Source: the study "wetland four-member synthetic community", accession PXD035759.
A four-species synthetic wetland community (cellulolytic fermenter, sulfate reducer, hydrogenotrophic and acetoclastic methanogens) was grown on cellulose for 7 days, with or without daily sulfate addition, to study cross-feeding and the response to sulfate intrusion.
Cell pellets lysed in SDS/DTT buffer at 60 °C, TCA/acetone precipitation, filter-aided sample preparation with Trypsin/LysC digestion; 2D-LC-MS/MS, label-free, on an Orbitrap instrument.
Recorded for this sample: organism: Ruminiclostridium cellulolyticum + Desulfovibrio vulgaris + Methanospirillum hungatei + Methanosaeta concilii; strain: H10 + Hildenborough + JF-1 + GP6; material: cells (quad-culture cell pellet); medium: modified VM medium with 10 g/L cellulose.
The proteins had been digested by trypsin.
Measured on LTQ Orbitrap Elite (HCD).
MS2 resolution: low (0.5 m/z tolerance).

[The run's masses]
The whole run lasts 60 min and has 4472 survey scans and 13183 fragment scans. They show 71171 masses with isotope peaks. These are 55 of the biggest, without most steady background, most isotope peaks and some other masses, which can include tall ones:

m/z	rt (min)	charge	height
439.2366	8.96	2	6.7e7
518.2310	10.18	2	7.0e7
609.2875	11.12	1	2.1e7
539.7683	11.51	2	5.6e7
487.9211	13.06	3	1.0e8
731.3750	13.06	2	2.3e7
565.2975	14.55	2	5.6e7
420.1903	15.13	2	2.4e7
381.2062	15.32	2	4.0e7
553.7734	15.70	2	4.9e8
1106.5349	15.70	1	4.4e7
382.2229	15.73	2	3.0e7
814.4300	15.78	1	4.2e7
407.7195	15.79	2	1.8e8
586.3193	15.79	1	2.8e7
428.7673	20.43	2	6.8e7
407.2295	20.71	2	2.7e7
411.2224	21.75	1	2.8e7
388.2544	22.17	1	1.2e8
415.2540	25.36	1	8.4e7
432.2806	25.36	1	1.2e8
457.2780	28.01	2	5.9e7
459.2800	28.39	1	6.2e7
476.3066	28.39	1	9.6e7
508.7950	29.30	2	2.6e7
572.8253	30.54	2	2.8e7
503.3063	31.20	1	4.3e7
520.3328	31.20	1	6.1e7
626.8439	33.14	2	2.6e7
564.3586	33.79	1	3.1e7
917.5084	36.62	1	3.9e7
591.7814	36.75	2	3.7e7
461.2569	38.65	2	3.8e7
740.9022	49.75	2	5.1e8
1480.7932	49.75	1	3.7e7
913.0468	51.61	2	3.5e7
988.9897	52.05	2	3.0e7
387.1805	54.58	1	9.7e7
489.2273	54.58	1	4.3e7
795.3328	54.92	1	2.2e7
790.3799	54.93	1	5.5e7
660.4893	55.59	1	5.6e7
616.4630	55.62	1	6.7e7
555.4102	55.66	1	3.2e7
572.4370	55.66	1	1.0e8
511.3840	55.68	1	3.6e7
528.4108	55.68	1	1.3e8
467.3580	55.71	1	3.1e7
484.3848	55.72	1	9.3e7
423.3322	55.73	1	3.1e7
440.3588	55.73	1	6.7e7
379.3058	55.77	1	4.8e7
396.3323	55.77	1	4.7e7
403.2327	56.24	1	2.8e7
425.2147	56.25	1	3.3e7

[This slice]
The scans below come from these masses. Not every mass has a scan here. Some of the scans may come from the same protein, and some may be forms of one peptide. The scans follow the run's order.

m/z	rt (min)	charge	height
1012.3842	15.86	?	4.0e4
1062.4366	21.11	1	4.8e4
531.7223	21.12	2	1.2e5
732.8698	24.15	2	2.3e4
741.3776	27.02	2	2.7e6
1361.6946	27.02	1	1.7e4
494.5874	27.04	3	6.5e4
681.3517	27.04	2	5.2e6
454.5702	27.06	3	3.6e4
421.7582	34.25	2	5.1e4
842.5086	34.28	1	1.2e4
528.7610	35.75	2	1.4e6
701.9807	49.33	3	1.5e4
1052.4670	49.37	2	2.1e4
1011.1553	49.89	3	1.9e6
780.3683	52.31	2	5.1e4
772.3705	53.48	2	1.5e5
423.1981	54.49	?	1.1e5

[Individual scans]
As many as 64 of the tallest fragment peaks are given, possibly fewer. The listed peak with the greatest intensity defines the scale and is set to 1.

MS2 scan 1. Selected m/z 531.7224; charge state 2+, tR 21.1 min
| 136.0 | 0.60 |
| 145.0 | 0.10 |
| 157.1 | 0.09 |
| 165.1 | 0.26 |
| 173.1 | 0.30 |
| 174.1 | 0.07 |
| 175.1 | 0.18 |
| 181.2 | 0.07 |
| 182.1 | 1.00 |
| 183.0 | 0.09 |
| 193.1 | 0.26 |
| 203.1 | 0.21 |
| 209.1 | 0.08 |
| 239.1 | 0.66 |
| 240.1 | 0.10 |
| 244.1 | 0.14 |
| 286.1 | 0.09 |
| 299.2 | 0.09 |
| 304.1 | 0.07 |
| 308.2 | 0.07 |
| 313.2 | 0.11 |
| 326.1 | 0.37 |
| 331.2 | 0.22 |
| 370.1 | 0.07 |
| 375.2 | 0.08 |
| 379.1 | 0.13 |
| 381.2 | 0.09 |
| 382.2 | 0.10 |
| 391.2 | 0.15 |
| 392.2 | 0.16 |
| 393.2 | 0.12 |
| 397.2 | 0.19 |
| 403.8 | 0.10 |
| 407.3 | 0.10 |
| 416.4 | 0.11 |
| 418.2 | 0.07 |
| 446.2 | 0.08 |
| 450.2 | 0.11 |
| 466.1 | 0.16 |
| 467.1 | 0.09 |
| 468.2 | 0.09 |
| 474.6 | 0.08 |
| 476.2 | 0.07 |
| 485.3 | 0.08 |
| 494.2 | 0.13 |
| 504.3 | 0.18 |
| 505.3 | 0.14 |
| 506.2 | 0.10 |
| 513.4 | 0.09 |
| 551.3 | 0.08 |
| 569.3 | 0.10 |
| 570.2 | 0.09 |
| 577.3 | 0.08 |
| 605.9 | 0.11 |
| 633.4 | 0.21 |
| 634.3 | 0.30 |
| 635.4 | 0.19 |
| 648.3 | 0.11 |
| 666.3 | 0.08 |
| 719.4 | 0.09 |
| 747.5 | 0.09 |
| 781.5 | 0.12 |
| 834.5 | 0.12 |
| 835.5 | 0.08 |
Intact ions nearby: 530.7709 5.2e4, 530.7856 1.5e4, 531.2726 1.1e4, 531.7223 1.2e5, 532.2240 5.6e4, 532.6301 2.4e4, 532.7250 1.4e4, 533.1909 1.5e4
Explained peaks: 182.1 = y1, 239.1 = y2, 326.1 = y3, 397.2 = y4, 468.2 = y5, 569.3 = y6, 203.1 = b2, 331.2 = b4, 494.2 = b5, 666.3 = b7, 308.2 = y3-H2O, 379.1 = y4-H2O, 450.2 = y5-H2O, 551.3 = y6-H2O, 313.2 = b4-H2O, 476.2 = b5-H2O, 577.3 = b6-H2O, 648.3 = b7-H2O, 719.4 = b8-H2O, 175.1 = a2, 136.0 = immonium Y
Leading candidate: SDAGYTAASGY (almost certain)
Protein: Endoglucanase G (celCCG, P37700)

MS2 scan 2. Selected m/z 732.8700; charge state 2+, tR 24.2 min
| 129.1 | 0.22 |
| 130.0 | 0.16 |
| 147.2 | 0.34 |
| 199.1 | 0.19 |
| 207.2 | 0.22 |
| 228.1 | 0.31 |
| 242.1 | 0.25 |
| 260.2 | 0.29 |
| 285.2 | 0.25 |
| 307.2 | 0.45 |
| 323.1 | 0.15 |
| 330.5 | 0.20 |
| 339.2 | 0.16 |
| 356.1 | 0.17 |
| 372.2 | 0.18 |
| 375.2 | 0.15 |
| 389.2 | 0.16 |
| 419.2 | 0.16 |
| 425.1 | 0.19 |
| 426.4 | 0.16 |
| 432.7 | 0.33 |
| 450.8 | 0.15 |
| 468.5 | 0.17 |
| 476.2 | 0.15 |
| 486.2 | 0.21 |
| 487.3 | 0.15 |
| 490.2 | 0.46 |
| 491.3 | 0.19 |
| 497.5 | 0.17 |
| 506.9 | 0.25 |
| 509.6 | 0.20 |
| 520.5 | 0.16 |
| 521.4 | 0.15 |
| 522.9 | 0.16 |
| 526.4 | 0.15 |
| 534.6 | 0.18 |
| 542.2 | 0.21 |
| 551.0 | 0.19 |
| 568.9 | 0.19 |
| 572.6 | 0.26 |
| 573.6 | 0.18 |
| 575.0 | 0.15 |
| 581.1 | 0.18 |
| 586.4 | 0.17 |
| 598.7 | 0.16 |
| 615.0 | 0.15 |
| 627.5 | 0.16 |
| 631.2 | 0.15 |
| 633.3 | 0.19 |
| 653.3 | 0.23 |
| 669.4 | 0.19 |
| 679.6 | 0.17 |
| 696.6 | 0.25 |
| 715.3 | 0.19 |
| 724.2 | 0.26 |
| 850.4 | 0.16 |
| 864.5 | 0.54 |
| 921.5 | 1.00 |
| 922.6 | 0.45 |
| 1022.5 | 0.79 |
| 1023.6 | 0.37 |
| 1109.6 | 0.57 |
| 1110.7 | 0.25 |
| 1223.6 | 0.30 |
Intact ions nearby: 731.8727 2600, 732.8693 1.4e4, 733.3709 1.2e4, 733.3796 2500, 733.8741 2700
Explained peaks: 147.2 = y1, 260.2 = y2, 389.2 = y3, 490.2 = y4, 653.3 = y5, 864.5 = y7, 432.7 = y7²⁺, 921.5 = y8, 1022.5 = y9, 1109.6 = y10, 1223.6 = y11, 129.1 = b2, 242.1 = b3, 339.2 = b4-NH3, 425.1 = b5-H2O, 491.3 = y4 iso1, 922.6 = y8 iso1, 1023.6 = y9 iso1, 1110.7 = y10 iso1
Leading candidate: AGLNSTGPNYTEIK (almost certain)
Protein: Endoglucanase G (celCCG, P37700)

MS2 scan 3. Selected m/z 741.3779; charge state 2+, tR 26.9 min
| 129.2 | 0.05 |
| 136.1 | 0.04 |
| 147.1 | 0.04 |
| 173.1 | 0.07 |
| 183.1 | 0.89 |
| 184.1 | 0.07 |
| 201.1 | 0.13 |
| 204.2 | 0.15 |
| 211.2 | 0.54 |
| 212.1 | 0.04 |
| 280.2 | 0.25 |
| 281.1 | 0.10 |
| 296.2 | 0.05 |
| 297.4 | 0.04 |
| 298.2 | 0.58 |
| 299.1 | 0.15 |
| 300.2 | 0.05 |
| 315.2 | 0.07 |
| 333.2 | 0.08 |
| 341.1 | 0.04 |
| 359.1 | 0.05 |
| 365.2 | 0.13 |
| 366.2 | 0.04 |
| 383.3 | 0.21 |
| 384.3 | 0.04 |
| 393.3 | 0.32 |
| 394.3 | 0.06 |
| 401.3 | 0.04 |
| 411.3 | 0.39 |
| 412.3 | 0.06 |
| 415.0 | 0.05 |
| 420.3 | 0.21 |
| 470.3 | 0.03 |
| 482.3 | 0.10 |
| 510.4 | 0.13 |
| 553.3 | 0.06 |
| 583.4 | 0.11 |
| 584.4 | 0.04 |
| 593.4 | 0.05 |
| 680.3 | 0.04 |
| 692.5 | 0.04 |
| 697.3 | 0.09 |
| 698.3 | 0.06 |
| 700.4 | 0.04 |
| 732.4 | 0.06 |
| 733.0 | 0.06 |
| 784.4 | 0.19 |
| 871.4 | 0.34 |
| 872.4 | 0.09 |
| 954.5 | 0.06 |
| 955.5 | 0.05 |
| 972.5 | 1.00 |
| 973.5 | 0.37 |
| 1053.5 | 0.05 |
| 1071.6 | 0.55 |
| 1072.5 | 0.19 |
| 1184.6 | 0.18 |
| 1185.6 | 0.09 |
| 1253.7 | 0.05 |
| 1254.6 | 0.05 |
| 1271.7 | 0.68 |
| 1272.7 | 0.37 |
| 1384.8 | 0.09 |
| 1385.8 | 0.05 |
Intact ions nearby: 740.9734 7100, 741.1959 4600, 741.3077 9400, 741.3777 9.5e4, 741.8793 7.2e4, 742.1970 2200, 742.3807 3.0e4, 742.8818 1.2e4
Explained peaks: 147.1 = y1, 204.2 = y2, 333.2 = y3, 420.3 = y4, 697.3 = y6, 784.4 = y7, 871.4 = y8, 972.5 = y9, 1071.6 = y10, 1184.6 = y11, 1271.7 = y12, 1384.8 = y13, 211.2 = b2, 298.2 = b3, 411.3 = b4, 510.4 = b5, 129.2 = y1-H2O, 315.2 = y3-H2O, 954.5 = y9-H2O, 1053.5 = y10-H2O, 1253.7 = y12-H2O, 1254.6 = y12-NH3, 280.2 = b3-H2O, 593.4 = b6-H2O, 183.1 = a2, 383.3 = a4, 482.3 = a5, 583.4 = y5 or a6, 136.1 = immonium Y, 412.3 = b4 iso1, 872.4 = y8 iso1, 973.5 = y9 iso1, 1072.5 = y10 iso1, 1185.6 = y11 iso1, 1272.7 = y12 iso1, 1385.8 = y13 iso1
Leading candidate: PLSLVTSSNYSEGK (almost certain)
Protein: Endoglucanase G (celCCG, P37700)

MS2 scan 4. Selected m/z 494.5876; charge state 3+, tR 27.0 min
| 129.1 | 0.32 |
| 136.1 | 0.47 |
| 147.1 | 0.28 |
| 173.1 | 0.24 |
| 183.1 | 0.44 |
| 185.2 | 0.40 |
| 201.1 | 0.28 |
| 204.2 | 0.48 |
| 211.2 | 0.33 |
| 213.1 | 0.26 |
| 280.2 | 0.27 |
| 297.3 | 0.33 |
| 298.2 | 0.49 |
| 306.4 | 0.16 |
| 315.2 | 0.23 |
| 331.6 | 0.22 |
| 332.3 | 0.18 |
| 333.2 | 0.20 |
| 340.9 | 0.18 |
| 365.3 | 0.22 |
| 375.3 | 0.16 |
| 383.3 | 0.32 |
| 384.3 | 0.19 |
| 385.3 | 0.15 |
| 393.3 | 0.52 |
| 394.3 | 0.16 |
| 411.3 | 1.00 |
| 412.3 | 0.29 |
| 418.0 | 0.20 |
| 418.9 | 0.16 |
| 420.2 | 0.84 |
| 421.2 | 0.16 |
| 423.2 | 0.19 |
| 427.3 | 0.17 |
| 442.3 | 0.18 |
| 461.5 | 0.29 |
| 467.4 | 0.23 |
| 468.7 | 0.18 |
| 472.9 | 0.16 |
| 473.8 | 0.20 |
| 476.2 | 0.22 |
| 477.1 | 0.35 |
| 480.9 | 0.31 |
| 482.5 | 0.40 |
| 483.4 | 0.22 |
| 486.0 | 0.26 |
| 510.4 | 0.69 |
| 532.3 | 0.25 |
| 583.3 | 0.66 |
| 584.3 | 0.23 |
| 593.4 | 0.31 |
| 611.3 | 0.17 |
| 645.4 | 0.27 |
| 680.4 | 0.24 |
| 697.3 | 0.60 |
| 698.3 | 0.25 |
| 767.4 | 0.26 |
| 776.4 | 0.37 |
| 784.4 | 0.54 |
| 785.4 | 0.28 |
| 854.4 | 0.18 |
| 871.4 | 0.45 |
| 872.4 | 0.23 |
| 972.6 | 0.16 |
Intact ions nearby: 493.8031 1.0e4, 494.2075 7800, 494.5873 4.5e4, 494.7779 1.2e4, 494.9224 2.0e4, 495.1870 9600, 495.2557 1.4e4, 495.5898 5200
Same neutral mass as scan 3, in a different charge state and at about the same time. Recurring here: that scan's y1, y2, y3, y4, y6, y7, y8 and y9.
Explained peaks: 147.1 = y1, 204.2 = y2, 333.2 = y3, 420.2 = y4, 583.3 = y5, 697.3 = y6, 784.4 = y7, 871.4 = y8, 972.6 = y9, 211.2 = b2, 298.2 = b3, 411.3 = b4, 510.4 = b5, 611.3 = b6, 129.1 = y1-H2O, 315.2 = y3-H2O, 854.4 = y8-NH3, 280.2 = b3-H2O, 340.9 = b7-H2O²⁺, 183.1 = a2, 767.4 = b8-H2O or y7-NH3, 136.1 = immonium Y, 412.3 = b4 iso1, 421.2 = y4 iso1, 584.3 = y5 iso1, 698.3 = y6 iso1, 872.4 = y8 iso1
Leading candidate: PLSLVTSSNYSEGK (almost certain)
Protein: Endoglucanase G (celCCG, P37700)

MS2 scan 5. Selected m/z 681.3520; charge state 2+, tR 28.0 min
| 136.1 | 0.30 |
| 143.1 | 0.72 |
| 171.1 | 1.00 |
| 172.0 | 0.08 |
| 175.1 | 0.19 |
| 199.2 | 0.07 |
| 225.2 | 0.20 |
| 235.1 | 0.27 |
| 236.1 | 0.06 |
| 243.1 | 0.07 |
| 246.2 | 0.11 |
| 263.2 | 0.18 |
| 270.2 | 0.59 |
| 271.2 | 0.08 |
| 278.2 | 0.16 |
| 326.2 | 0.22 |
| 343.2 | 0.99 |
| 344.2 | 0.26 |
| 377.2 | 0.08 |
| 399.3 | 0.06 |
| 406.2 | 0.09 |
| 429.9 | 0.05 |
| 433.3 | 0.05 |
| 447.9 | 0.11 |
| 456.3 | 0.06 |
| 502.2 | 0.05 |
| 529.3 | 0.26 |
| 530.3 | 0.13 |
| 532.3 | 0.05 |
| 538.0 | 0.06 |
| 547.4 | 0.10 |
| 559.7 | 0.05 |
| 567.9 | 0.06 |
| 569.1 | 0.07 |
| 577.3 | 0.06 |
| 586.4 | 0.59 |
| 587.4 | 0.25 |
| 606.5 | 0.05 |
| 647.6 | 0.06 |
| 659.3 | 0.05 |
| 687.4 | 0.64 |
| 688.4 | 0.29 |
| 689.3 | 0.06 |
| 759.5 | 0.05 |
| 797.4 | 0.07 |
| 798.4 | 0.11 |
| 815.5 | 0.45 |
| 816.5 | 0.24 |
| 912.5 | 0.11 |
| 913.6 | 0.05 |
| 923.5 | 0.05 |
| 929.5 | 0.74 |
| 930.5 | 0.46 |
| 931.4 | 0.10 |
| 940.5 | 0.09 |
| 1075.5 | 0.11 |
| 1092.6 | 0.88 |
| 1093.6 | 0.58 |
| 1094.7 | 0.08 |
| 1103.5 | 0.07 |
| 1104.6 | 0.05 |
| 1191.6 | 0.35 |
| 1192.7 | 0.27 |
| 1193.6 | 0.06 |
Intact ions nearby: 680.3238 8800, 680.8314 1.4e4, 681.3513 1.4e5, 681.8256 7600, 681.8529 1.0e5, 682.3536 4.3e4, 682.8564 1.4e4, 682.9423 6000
Explained peaks: 175.1 = y1, 246.2 = y2, 343.2 = y3, 586.4 = y5, 687.4 = y6, 815.5 = y7, 929.5 = y8, 1092.6 = y9, 1191.6 = y10, 171.1 = b2, 270.2 = b3, 433.3 = b4, 547.4 = b5, 326.2 = y3-NH3, 797.4 = y7-H2O, 798.4 = y7-NH3, 399.3 = y7-H2O²⁺, 912.5 = y8-NH3, 456.3 = y8-H2O²⁺, 1075.5 = y9-NH3, 759.5 = b7-NH3, 143.1 = a2, 529.3 = y4 or b5-H2O, 136.1 = immonium Y, 587.4 = y5 iso1, 688.4 = y6 iso1, 913.6 = y8-NH3 iso1, 930.5 = y8 iso1, 1093.6 = y9 iso1, 1192.7 = y10 iso1
Leading candidate: AVVYNQTGWPAR (almost certain)
Protein: Endoglucanase G (celCCG, P37700)

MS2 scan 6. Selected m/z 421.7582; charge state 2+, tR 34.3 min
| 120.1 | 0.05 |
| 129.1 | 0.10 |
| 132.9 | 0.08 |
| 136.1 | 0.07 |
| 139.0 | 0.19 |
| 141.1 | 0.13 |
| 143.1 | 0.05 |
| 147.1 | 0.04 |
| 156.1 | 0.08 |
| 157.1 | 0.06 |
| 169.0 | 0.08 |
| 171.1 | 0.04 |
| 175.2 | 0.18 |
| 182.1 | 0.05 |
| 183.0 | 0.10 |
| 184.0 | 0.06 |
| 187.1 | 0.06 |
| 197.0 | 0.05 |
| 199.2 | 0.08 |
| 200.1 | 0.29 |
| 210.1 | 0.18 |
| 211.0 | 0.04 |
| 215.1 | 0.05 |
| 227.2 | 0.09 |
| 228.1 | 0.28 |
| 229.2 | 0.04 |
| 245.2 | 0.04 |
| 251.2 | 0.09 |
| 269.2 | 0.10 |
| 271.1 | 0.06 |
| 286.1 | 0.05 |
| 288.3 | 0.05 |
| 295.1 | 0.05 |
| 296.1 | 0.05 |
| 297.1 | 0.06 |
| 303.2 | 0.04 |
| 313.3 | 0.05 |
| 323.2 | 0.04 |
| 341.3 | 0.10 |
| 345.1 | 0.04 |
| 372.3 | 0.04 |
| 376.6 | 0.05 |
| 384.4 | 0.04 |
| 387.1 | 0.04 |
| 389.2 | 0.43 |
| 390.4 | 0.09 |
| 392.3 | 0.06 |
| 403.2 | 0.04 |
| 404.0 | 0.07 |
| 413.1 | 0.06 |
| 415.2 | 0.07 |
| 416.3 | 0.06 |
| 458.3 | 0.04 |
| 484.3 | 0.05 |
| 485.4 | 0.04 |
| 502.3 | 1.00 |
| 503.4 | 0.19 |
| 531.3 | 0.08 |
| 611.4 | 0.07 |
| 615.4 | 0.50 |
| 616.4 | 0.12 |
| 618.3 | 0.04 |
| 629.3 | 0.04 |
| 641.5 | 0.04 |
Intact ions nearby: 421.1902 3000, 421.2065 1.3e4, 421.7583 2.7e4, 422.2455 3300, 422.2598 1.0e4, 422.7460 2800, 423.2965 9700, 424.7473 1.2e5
Explained peaks: 175.2 = y1, 288.3 = y2, 403.2 = y3, 502.3 = y4, 615.4 = y5, 228.1 = b2, 341.3 = b3, 210.1 = b2-H2O, 323.2 = b3-H2O, 200.1 = a2, 313.3 = a3, 503.4 = y4 iso1, 616.4 = y5 iso1
Leading candidate: LNIVDLR (almost certain)
Protein: Histidinol dehydrogenase (hisD, B8I5V0)

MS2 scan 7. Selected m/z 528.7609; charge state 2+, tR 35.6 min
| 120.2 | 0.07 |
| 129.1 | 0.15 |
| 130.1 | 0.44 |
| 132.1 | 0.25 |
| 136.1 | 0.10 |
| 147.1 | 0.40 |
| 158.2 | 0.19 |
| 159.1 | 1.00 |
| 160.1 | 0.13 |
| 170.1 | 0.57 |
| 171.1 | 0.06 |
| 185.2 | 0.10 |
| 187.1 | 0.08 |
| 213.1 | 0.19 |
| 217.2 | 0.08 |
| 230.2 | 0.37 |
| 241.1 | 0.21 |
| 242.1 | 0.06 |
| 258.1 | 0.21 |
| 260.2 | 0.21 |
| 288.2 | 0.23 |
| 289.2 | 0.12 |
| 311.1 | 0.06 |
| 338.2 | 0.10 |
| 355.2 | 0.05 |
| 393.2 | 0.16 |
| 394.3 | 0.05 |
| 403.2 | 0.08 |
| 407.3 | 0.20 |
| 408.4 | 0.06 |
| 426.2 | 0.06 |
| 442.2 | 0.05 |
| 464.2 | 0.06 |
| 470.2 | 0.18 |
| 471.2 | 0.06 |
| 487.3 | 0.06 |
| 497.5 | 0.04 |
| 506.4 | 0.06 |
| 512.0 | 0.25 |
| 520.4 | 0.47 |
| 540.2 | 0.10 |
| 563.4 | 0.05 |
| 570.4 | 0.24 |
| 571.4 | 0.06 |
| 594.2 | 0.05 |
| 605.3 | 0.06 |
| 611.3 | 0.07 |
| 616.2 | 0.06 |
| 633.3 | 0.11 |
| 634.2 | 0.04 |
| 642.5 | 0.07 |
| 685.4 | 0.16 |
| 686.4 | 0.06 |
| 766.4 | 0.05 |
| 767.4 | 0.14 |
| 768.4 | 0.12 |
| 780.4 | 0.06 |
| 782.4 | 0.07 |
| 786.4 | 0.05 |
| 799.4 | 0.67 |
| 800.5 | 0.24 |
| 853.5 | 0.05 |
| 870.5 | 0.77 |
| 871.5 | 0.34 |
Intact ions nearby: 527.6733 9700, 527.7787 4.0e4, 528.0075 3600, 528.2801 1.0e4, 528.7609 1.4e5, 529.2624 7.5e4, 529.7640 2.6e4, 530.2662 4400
Explained peaks: 147.1 = y1, 260.2 = y2, 407.3 = y3, 570.4 = y4, 685.4 = y5, 799.4 = y6, 870.5 = y7, 258.1 = b2, 487.3 = b4, 129.1 = y1-H2O, 130.1 = y1-NH3, 782.4 = y6-NH3, 853.5 = y7-NH3, 241.1 = b2-NH3, 355.2 = b3-NH3, 470.2 = b4-NH3, 633.3 = b5-NH3, 780.4 = b6-NH3, 230.2 = a2, 120.2 = immonium F, 136.1 = immonium Y, 408.4 = y3 iso1, 471.2 = b4-NH3 iso1, 571.4 = y4 iso1, 634.2 = b5-NH3 iso1, 686.4 = y5 iso1, 800.5 = y6 iso1, 871.5 = y7 iso1
Leading candidate: WANDYFIK (almost certain)
Protein: Endoglucanase G (celCCG, P37700)

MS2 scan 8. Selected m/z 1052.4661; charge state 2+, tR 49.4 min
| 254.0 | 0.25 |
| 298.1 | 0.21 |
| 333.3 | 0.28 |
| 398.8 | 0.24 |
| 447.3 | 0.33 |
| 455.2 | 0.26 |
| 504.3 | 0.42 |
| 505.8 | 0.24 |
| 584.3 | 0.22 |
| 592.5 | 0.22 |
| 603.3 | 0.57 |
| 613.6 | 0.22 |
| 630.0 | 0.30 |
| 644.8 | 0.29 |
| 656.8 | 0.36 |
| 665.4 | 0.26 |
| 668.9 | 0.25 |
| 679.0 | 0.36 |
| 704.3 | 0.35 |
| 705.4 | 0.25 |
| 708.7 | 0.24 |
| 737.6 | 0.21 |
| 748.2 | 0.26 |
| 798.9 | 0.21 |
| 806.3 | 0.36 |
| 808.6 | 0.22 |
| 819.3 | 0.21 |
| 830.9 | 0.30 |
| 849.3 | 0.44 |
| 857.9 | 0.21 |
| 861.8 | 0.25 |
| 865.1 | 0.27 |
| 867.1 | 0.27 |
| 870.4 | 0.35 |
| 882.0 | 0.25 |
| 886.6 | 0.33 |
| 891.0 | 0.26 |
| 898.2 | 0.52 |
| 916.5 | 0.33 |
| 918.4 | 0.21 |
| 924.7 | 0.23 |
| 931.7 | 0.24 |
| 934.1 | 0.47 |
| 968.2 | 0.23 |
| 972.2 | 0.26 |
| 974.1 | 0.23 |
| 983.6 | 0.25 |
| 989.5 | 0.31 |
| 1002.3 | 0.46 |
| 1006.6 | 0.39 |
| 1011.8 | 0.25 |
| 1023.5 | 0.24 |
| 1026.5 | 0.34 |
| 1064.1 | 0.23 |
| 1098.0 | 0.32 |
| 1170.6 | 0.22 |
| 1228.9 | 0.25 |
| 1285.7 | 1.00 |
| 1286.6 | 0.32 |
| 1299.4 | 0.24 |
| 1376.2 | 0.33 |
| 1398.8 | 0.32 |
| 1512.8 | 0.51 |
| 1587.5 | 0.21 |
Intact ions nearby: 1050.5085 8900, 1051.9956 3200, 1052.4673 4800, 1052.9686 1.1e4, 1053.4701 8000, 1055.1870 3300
Explained peaks: 333.3 = y3, 447.3 = y4, 603.3 = y6, 704.3 = y7, 1023.5 = y9, 1170.6 = y10, 1285.7 = y11, 1398.8 = y12, 1512.8 = y13, 592.5 = b5, 819.3 = b7, 1299.4 = b10, 298.1 = b3-H2O, 916.5 = b8-H2O, 1286.6 = y11 iso1
Leading candidate: DSIEM[+15.9949]NLDFW[+31.9898]TTGVNGTR (highly likely)
Protein: Endoglucanase G (celCCG, P37700)

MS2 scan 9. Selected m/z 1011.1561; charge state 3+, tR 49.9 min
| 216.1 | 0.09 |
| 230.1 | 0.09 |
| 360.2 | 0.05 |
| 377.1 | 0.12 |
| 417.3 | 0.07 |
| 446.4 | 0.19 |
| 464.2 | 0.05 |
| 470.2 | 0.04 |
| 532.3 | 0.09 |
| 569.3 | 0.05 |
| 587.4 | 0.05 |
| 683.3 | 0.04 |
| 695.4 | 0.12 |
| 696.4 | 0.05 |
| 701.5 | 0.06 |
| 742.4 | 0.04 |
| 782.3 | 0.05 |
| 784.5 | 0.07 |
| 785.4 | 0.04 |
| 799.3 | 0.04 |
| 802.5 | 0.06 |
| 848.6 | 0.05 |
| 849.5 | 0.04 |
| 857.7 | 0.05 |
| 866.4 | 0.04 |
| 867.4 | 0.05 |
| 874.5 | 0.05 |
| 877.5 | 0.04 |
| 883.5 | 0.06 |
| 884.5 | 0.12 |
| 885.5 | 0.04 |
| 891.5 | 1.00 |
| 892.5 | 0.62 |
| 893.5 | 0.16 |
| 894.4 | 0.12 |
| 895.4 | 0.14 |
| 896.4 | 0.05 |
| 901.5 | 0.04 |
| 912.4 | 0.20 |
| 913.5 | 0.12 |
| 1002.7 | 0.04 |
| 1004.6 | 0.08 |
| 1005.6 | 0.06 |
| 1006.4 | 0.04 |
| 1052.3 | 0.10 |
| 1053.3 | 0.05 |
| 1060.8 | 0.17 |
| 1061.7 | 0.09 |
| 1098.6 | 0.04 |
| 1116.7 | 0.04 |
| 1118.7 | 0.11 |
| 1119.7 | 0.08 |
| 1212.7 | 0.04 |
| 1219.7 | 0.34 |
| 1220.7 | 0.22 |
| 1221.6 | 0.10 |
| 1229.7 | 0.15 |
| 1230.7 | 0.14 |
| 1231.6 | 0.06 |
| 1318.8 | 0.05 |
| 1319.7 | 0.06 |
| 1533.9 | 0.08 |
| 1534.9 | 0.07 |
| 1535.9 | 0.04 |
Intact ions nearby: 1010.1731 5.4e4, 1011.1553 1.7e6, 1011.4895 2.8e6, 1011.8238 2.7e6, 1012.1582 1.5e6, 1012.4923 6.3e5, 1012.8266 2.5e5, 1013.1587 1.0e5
Explained peaks: 417.3 = y4, 532.3 = y5, 695.4 = y6, 891.5 = y8, 1004.6 = y9, 1118.7 = y10, 1219.7 = y11, 1318.8 = y12, 1533.9 = y14, 867.4 = y16²⁺, 1060.8 = y20²⁺, 230.1 = b2, 377.1 = b3, 464.2 = b4, 742.4 = b6, 799.3 = b7, 912.4 = b8, 874.5 = y8-NH3, 360.2 = b3-NH3, 782.3 = b7-NH3, 895.4 = b8-NH3, 884.5 = a8, 446.4 = y8²⁺ or b4-H2O, 696.4 = y6 iso1, 892.5 = y8 iso1, 896.4 = b8-NH3 iso1, 913.5 = b8 iso1, 1005.6 = y9 iso1, 1220.7 = y11 iso1, 1534.9 = y14 iso1
Leading candidate: NDFSYDGLPTTSTVNTVTNIPVYDNGVK (almost certain)
Protein: Endoglucanase G (celCCG, P37700)

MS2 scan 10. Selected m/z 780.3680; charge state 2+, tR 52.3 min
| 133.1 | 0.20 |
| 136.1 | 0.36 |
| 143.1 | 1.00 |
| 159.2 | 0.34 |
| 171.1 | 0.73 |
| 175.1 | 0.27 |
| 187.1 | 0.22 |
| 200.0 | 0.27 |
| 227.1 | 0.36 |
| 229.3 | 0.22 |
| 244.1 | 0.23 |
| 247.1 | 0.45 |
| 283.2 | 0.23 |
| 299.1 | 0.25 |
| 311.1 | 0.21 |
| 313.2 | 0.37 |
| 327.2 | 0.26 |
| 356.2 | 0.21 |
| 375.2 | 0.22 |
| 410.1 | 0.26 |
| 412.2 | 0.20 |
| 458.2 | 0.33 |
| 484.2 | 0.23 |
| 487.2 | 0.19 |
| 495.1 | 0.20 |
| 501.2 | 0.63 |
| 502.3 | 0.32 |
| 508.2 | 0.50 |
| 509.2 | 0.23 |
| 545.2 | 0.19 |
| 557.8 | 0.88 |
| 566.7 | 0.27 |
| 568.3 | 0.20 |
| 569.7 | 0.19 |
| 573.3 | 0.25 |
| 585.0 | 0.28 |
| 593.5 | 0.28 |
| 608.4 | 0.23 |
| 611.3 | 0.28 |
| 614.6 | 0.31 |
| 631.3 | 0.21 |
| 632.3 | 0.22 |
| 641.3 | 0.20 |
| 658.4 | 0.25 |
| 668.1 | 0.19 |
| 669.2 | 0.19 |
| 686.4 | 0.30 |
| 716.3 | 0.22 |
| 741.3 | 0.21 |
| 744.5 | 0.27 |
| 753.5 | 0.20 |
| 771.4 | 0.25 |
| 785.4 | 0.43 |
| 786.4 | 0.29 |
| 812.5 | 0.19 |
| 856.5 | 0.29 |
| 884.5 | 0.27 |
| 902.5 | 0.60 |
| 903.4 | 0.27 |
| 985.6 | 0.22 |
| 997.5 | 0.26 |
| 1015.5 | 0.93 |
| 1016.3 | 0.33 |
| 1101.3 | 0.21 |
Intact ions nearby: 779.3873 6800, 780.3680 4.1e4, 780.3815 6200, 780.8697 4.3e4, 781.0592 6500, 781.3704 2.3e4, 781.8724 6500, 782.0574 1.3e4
Explained peaks: 247.1 = y2, 375.2 = y4, 658.4 = y7, 311.1 = b2, 458.2 = b3, 573.3 = b4, 686.4 = b5, 902.5 = b7, 1015.5 = b8, 856.5 = y9-H2O, 884.5 = b7-H2O, 997.5 = b8-H2O, 283.2 = a2, 545.2 = y6 or a4, 771.4 = prec-H2O²⁺, 903.4 = b7 iso1, 1016.3 = b8 iso1
Leading candidate: YFM[+15.9949]DLSEIVAAGID (almost certain)
Protein: Endoglucanase G (celCCG, P37700)

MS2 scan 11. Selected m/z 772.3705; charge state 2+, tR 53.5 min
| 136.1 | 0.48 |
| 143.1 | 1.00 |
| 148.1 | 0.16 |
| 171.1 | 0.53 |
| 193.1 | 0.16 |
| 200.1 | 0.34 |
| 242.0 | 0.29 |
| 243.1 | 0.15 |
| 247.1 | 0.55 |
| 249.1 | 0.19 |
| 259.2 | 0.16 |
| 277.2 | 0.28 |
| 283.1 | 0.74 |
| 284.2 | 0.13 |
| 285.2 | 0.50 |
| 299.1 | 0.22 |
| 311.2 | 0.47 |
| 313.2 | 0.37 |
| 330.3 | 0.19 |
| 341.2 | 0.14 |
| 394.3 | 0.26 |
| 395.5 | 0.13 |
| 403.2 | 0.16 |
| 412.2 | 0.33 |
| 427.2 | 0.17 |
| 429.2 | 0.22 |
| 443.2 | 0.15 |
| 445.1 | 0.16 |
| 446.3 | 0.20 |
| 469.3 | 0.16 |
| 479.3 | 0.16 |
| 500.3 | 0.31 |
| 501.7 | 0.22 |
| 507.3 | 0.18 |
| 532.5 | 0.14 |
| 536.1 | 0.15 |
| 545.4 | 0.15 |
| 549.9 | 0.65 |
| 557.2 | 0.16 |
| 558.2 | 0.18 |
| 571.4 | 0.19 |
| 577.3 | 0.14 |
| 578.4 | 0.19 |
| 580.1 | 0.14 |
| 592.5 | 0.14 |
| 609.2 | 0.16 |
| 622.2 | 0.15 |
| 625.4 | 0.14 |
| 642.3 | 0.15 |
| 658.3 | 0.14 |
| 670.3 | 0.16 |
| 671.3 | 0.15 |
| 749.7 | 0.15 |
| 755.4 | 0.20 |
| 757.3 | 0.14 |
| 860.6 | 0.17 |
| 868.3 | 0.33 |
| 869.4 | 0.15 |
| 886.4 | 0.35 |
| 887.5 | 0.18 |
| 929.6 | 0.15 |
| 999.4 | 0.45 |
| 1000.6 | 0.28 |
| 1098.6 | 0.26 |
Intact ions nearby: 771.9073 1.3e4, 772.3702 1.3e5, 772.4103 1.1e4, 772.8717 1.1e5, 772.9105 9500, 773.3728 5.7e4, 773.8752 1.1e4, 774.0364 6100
Compared with scan 10, the neutral mass is about 16.00 Da lighter. Shared peaks include scan 10's b2, y2 and y7. Moved by the same mass: scan 10's b4 to 557.2, b5 to 670.3, b7 to 886.4, b8 to 999.4.
Explained peaks: 247.1 = y2, 446.3 = y5, 545.4 = y6, 658.3 = y7, 311.2 = b2, 557.2 = b4, 670.3 = b5, 757.3 = b6, 886.4 = b7, 999.4 = b8, 1098.6 = b9, 283.1 = a2, 642.3 = a5, 887.5 = b7 iso1, 1000.6 = b8 iso1
Leading candidate: YFMDLSEIVAAGID (almost certain)
Protein: Endoglucanase G (celCCG, P37700)

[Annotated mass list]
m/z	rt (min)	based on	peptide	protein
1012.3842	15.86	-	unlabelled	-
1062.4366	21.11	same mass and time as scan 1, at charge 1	SDAGYTAASGY	celCCG
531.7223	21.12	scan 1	SDAGYTAASGY	celCCG
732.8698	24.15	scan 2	AGLNSTGPNYTEIK	celCCG
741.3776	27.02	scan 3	PLSLVTSSNYSEGK	celCCG
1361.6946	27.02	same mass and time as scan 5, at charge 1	AVVYNQTGWPAR	celCCG
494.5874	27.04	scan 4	PLSLVTSSNYSEGK	celCCG
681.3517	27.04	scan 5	AVVYNQTGWPAR	celCCG
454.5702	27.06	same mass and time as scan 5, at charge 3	AVVYNQTGWPAR	celCCG
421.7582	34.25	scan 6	LNIVDLR	hisD
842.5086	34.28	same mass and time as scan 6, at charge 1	LNIVDLR	hisD
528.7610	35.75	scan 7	WANDYFIK	celCCG
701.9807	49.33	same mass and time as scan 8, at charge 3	DSIEM[+15.9949]NLDFW[+31.9898]TTGVNGTR	celCCG
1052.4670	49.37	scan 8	DSIEM[+15.9949]NLDFW[+31.9898]TTGVNGTR	celCCG
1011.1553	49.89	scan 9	NDFSYDGLPTTSTVNTVTNIPVYDNGVK	celCCG
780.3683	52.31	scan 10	YFM[+15.9949]DLSEIVAAGID	celCCG
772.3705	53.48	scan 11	YFMDLSEIVAAGID	celCCG
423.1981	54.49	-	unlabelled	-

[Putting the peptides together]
- Scans 1, 2, 3, 4, 5, 7, 8, 9, 10 and 11: 8 peptides of Endoglucanase G (celCCG, P37700). These scans cover residues 134-141, 229-239, 315-332, 498-523, 532-559 and 616-643 of its 725 residues.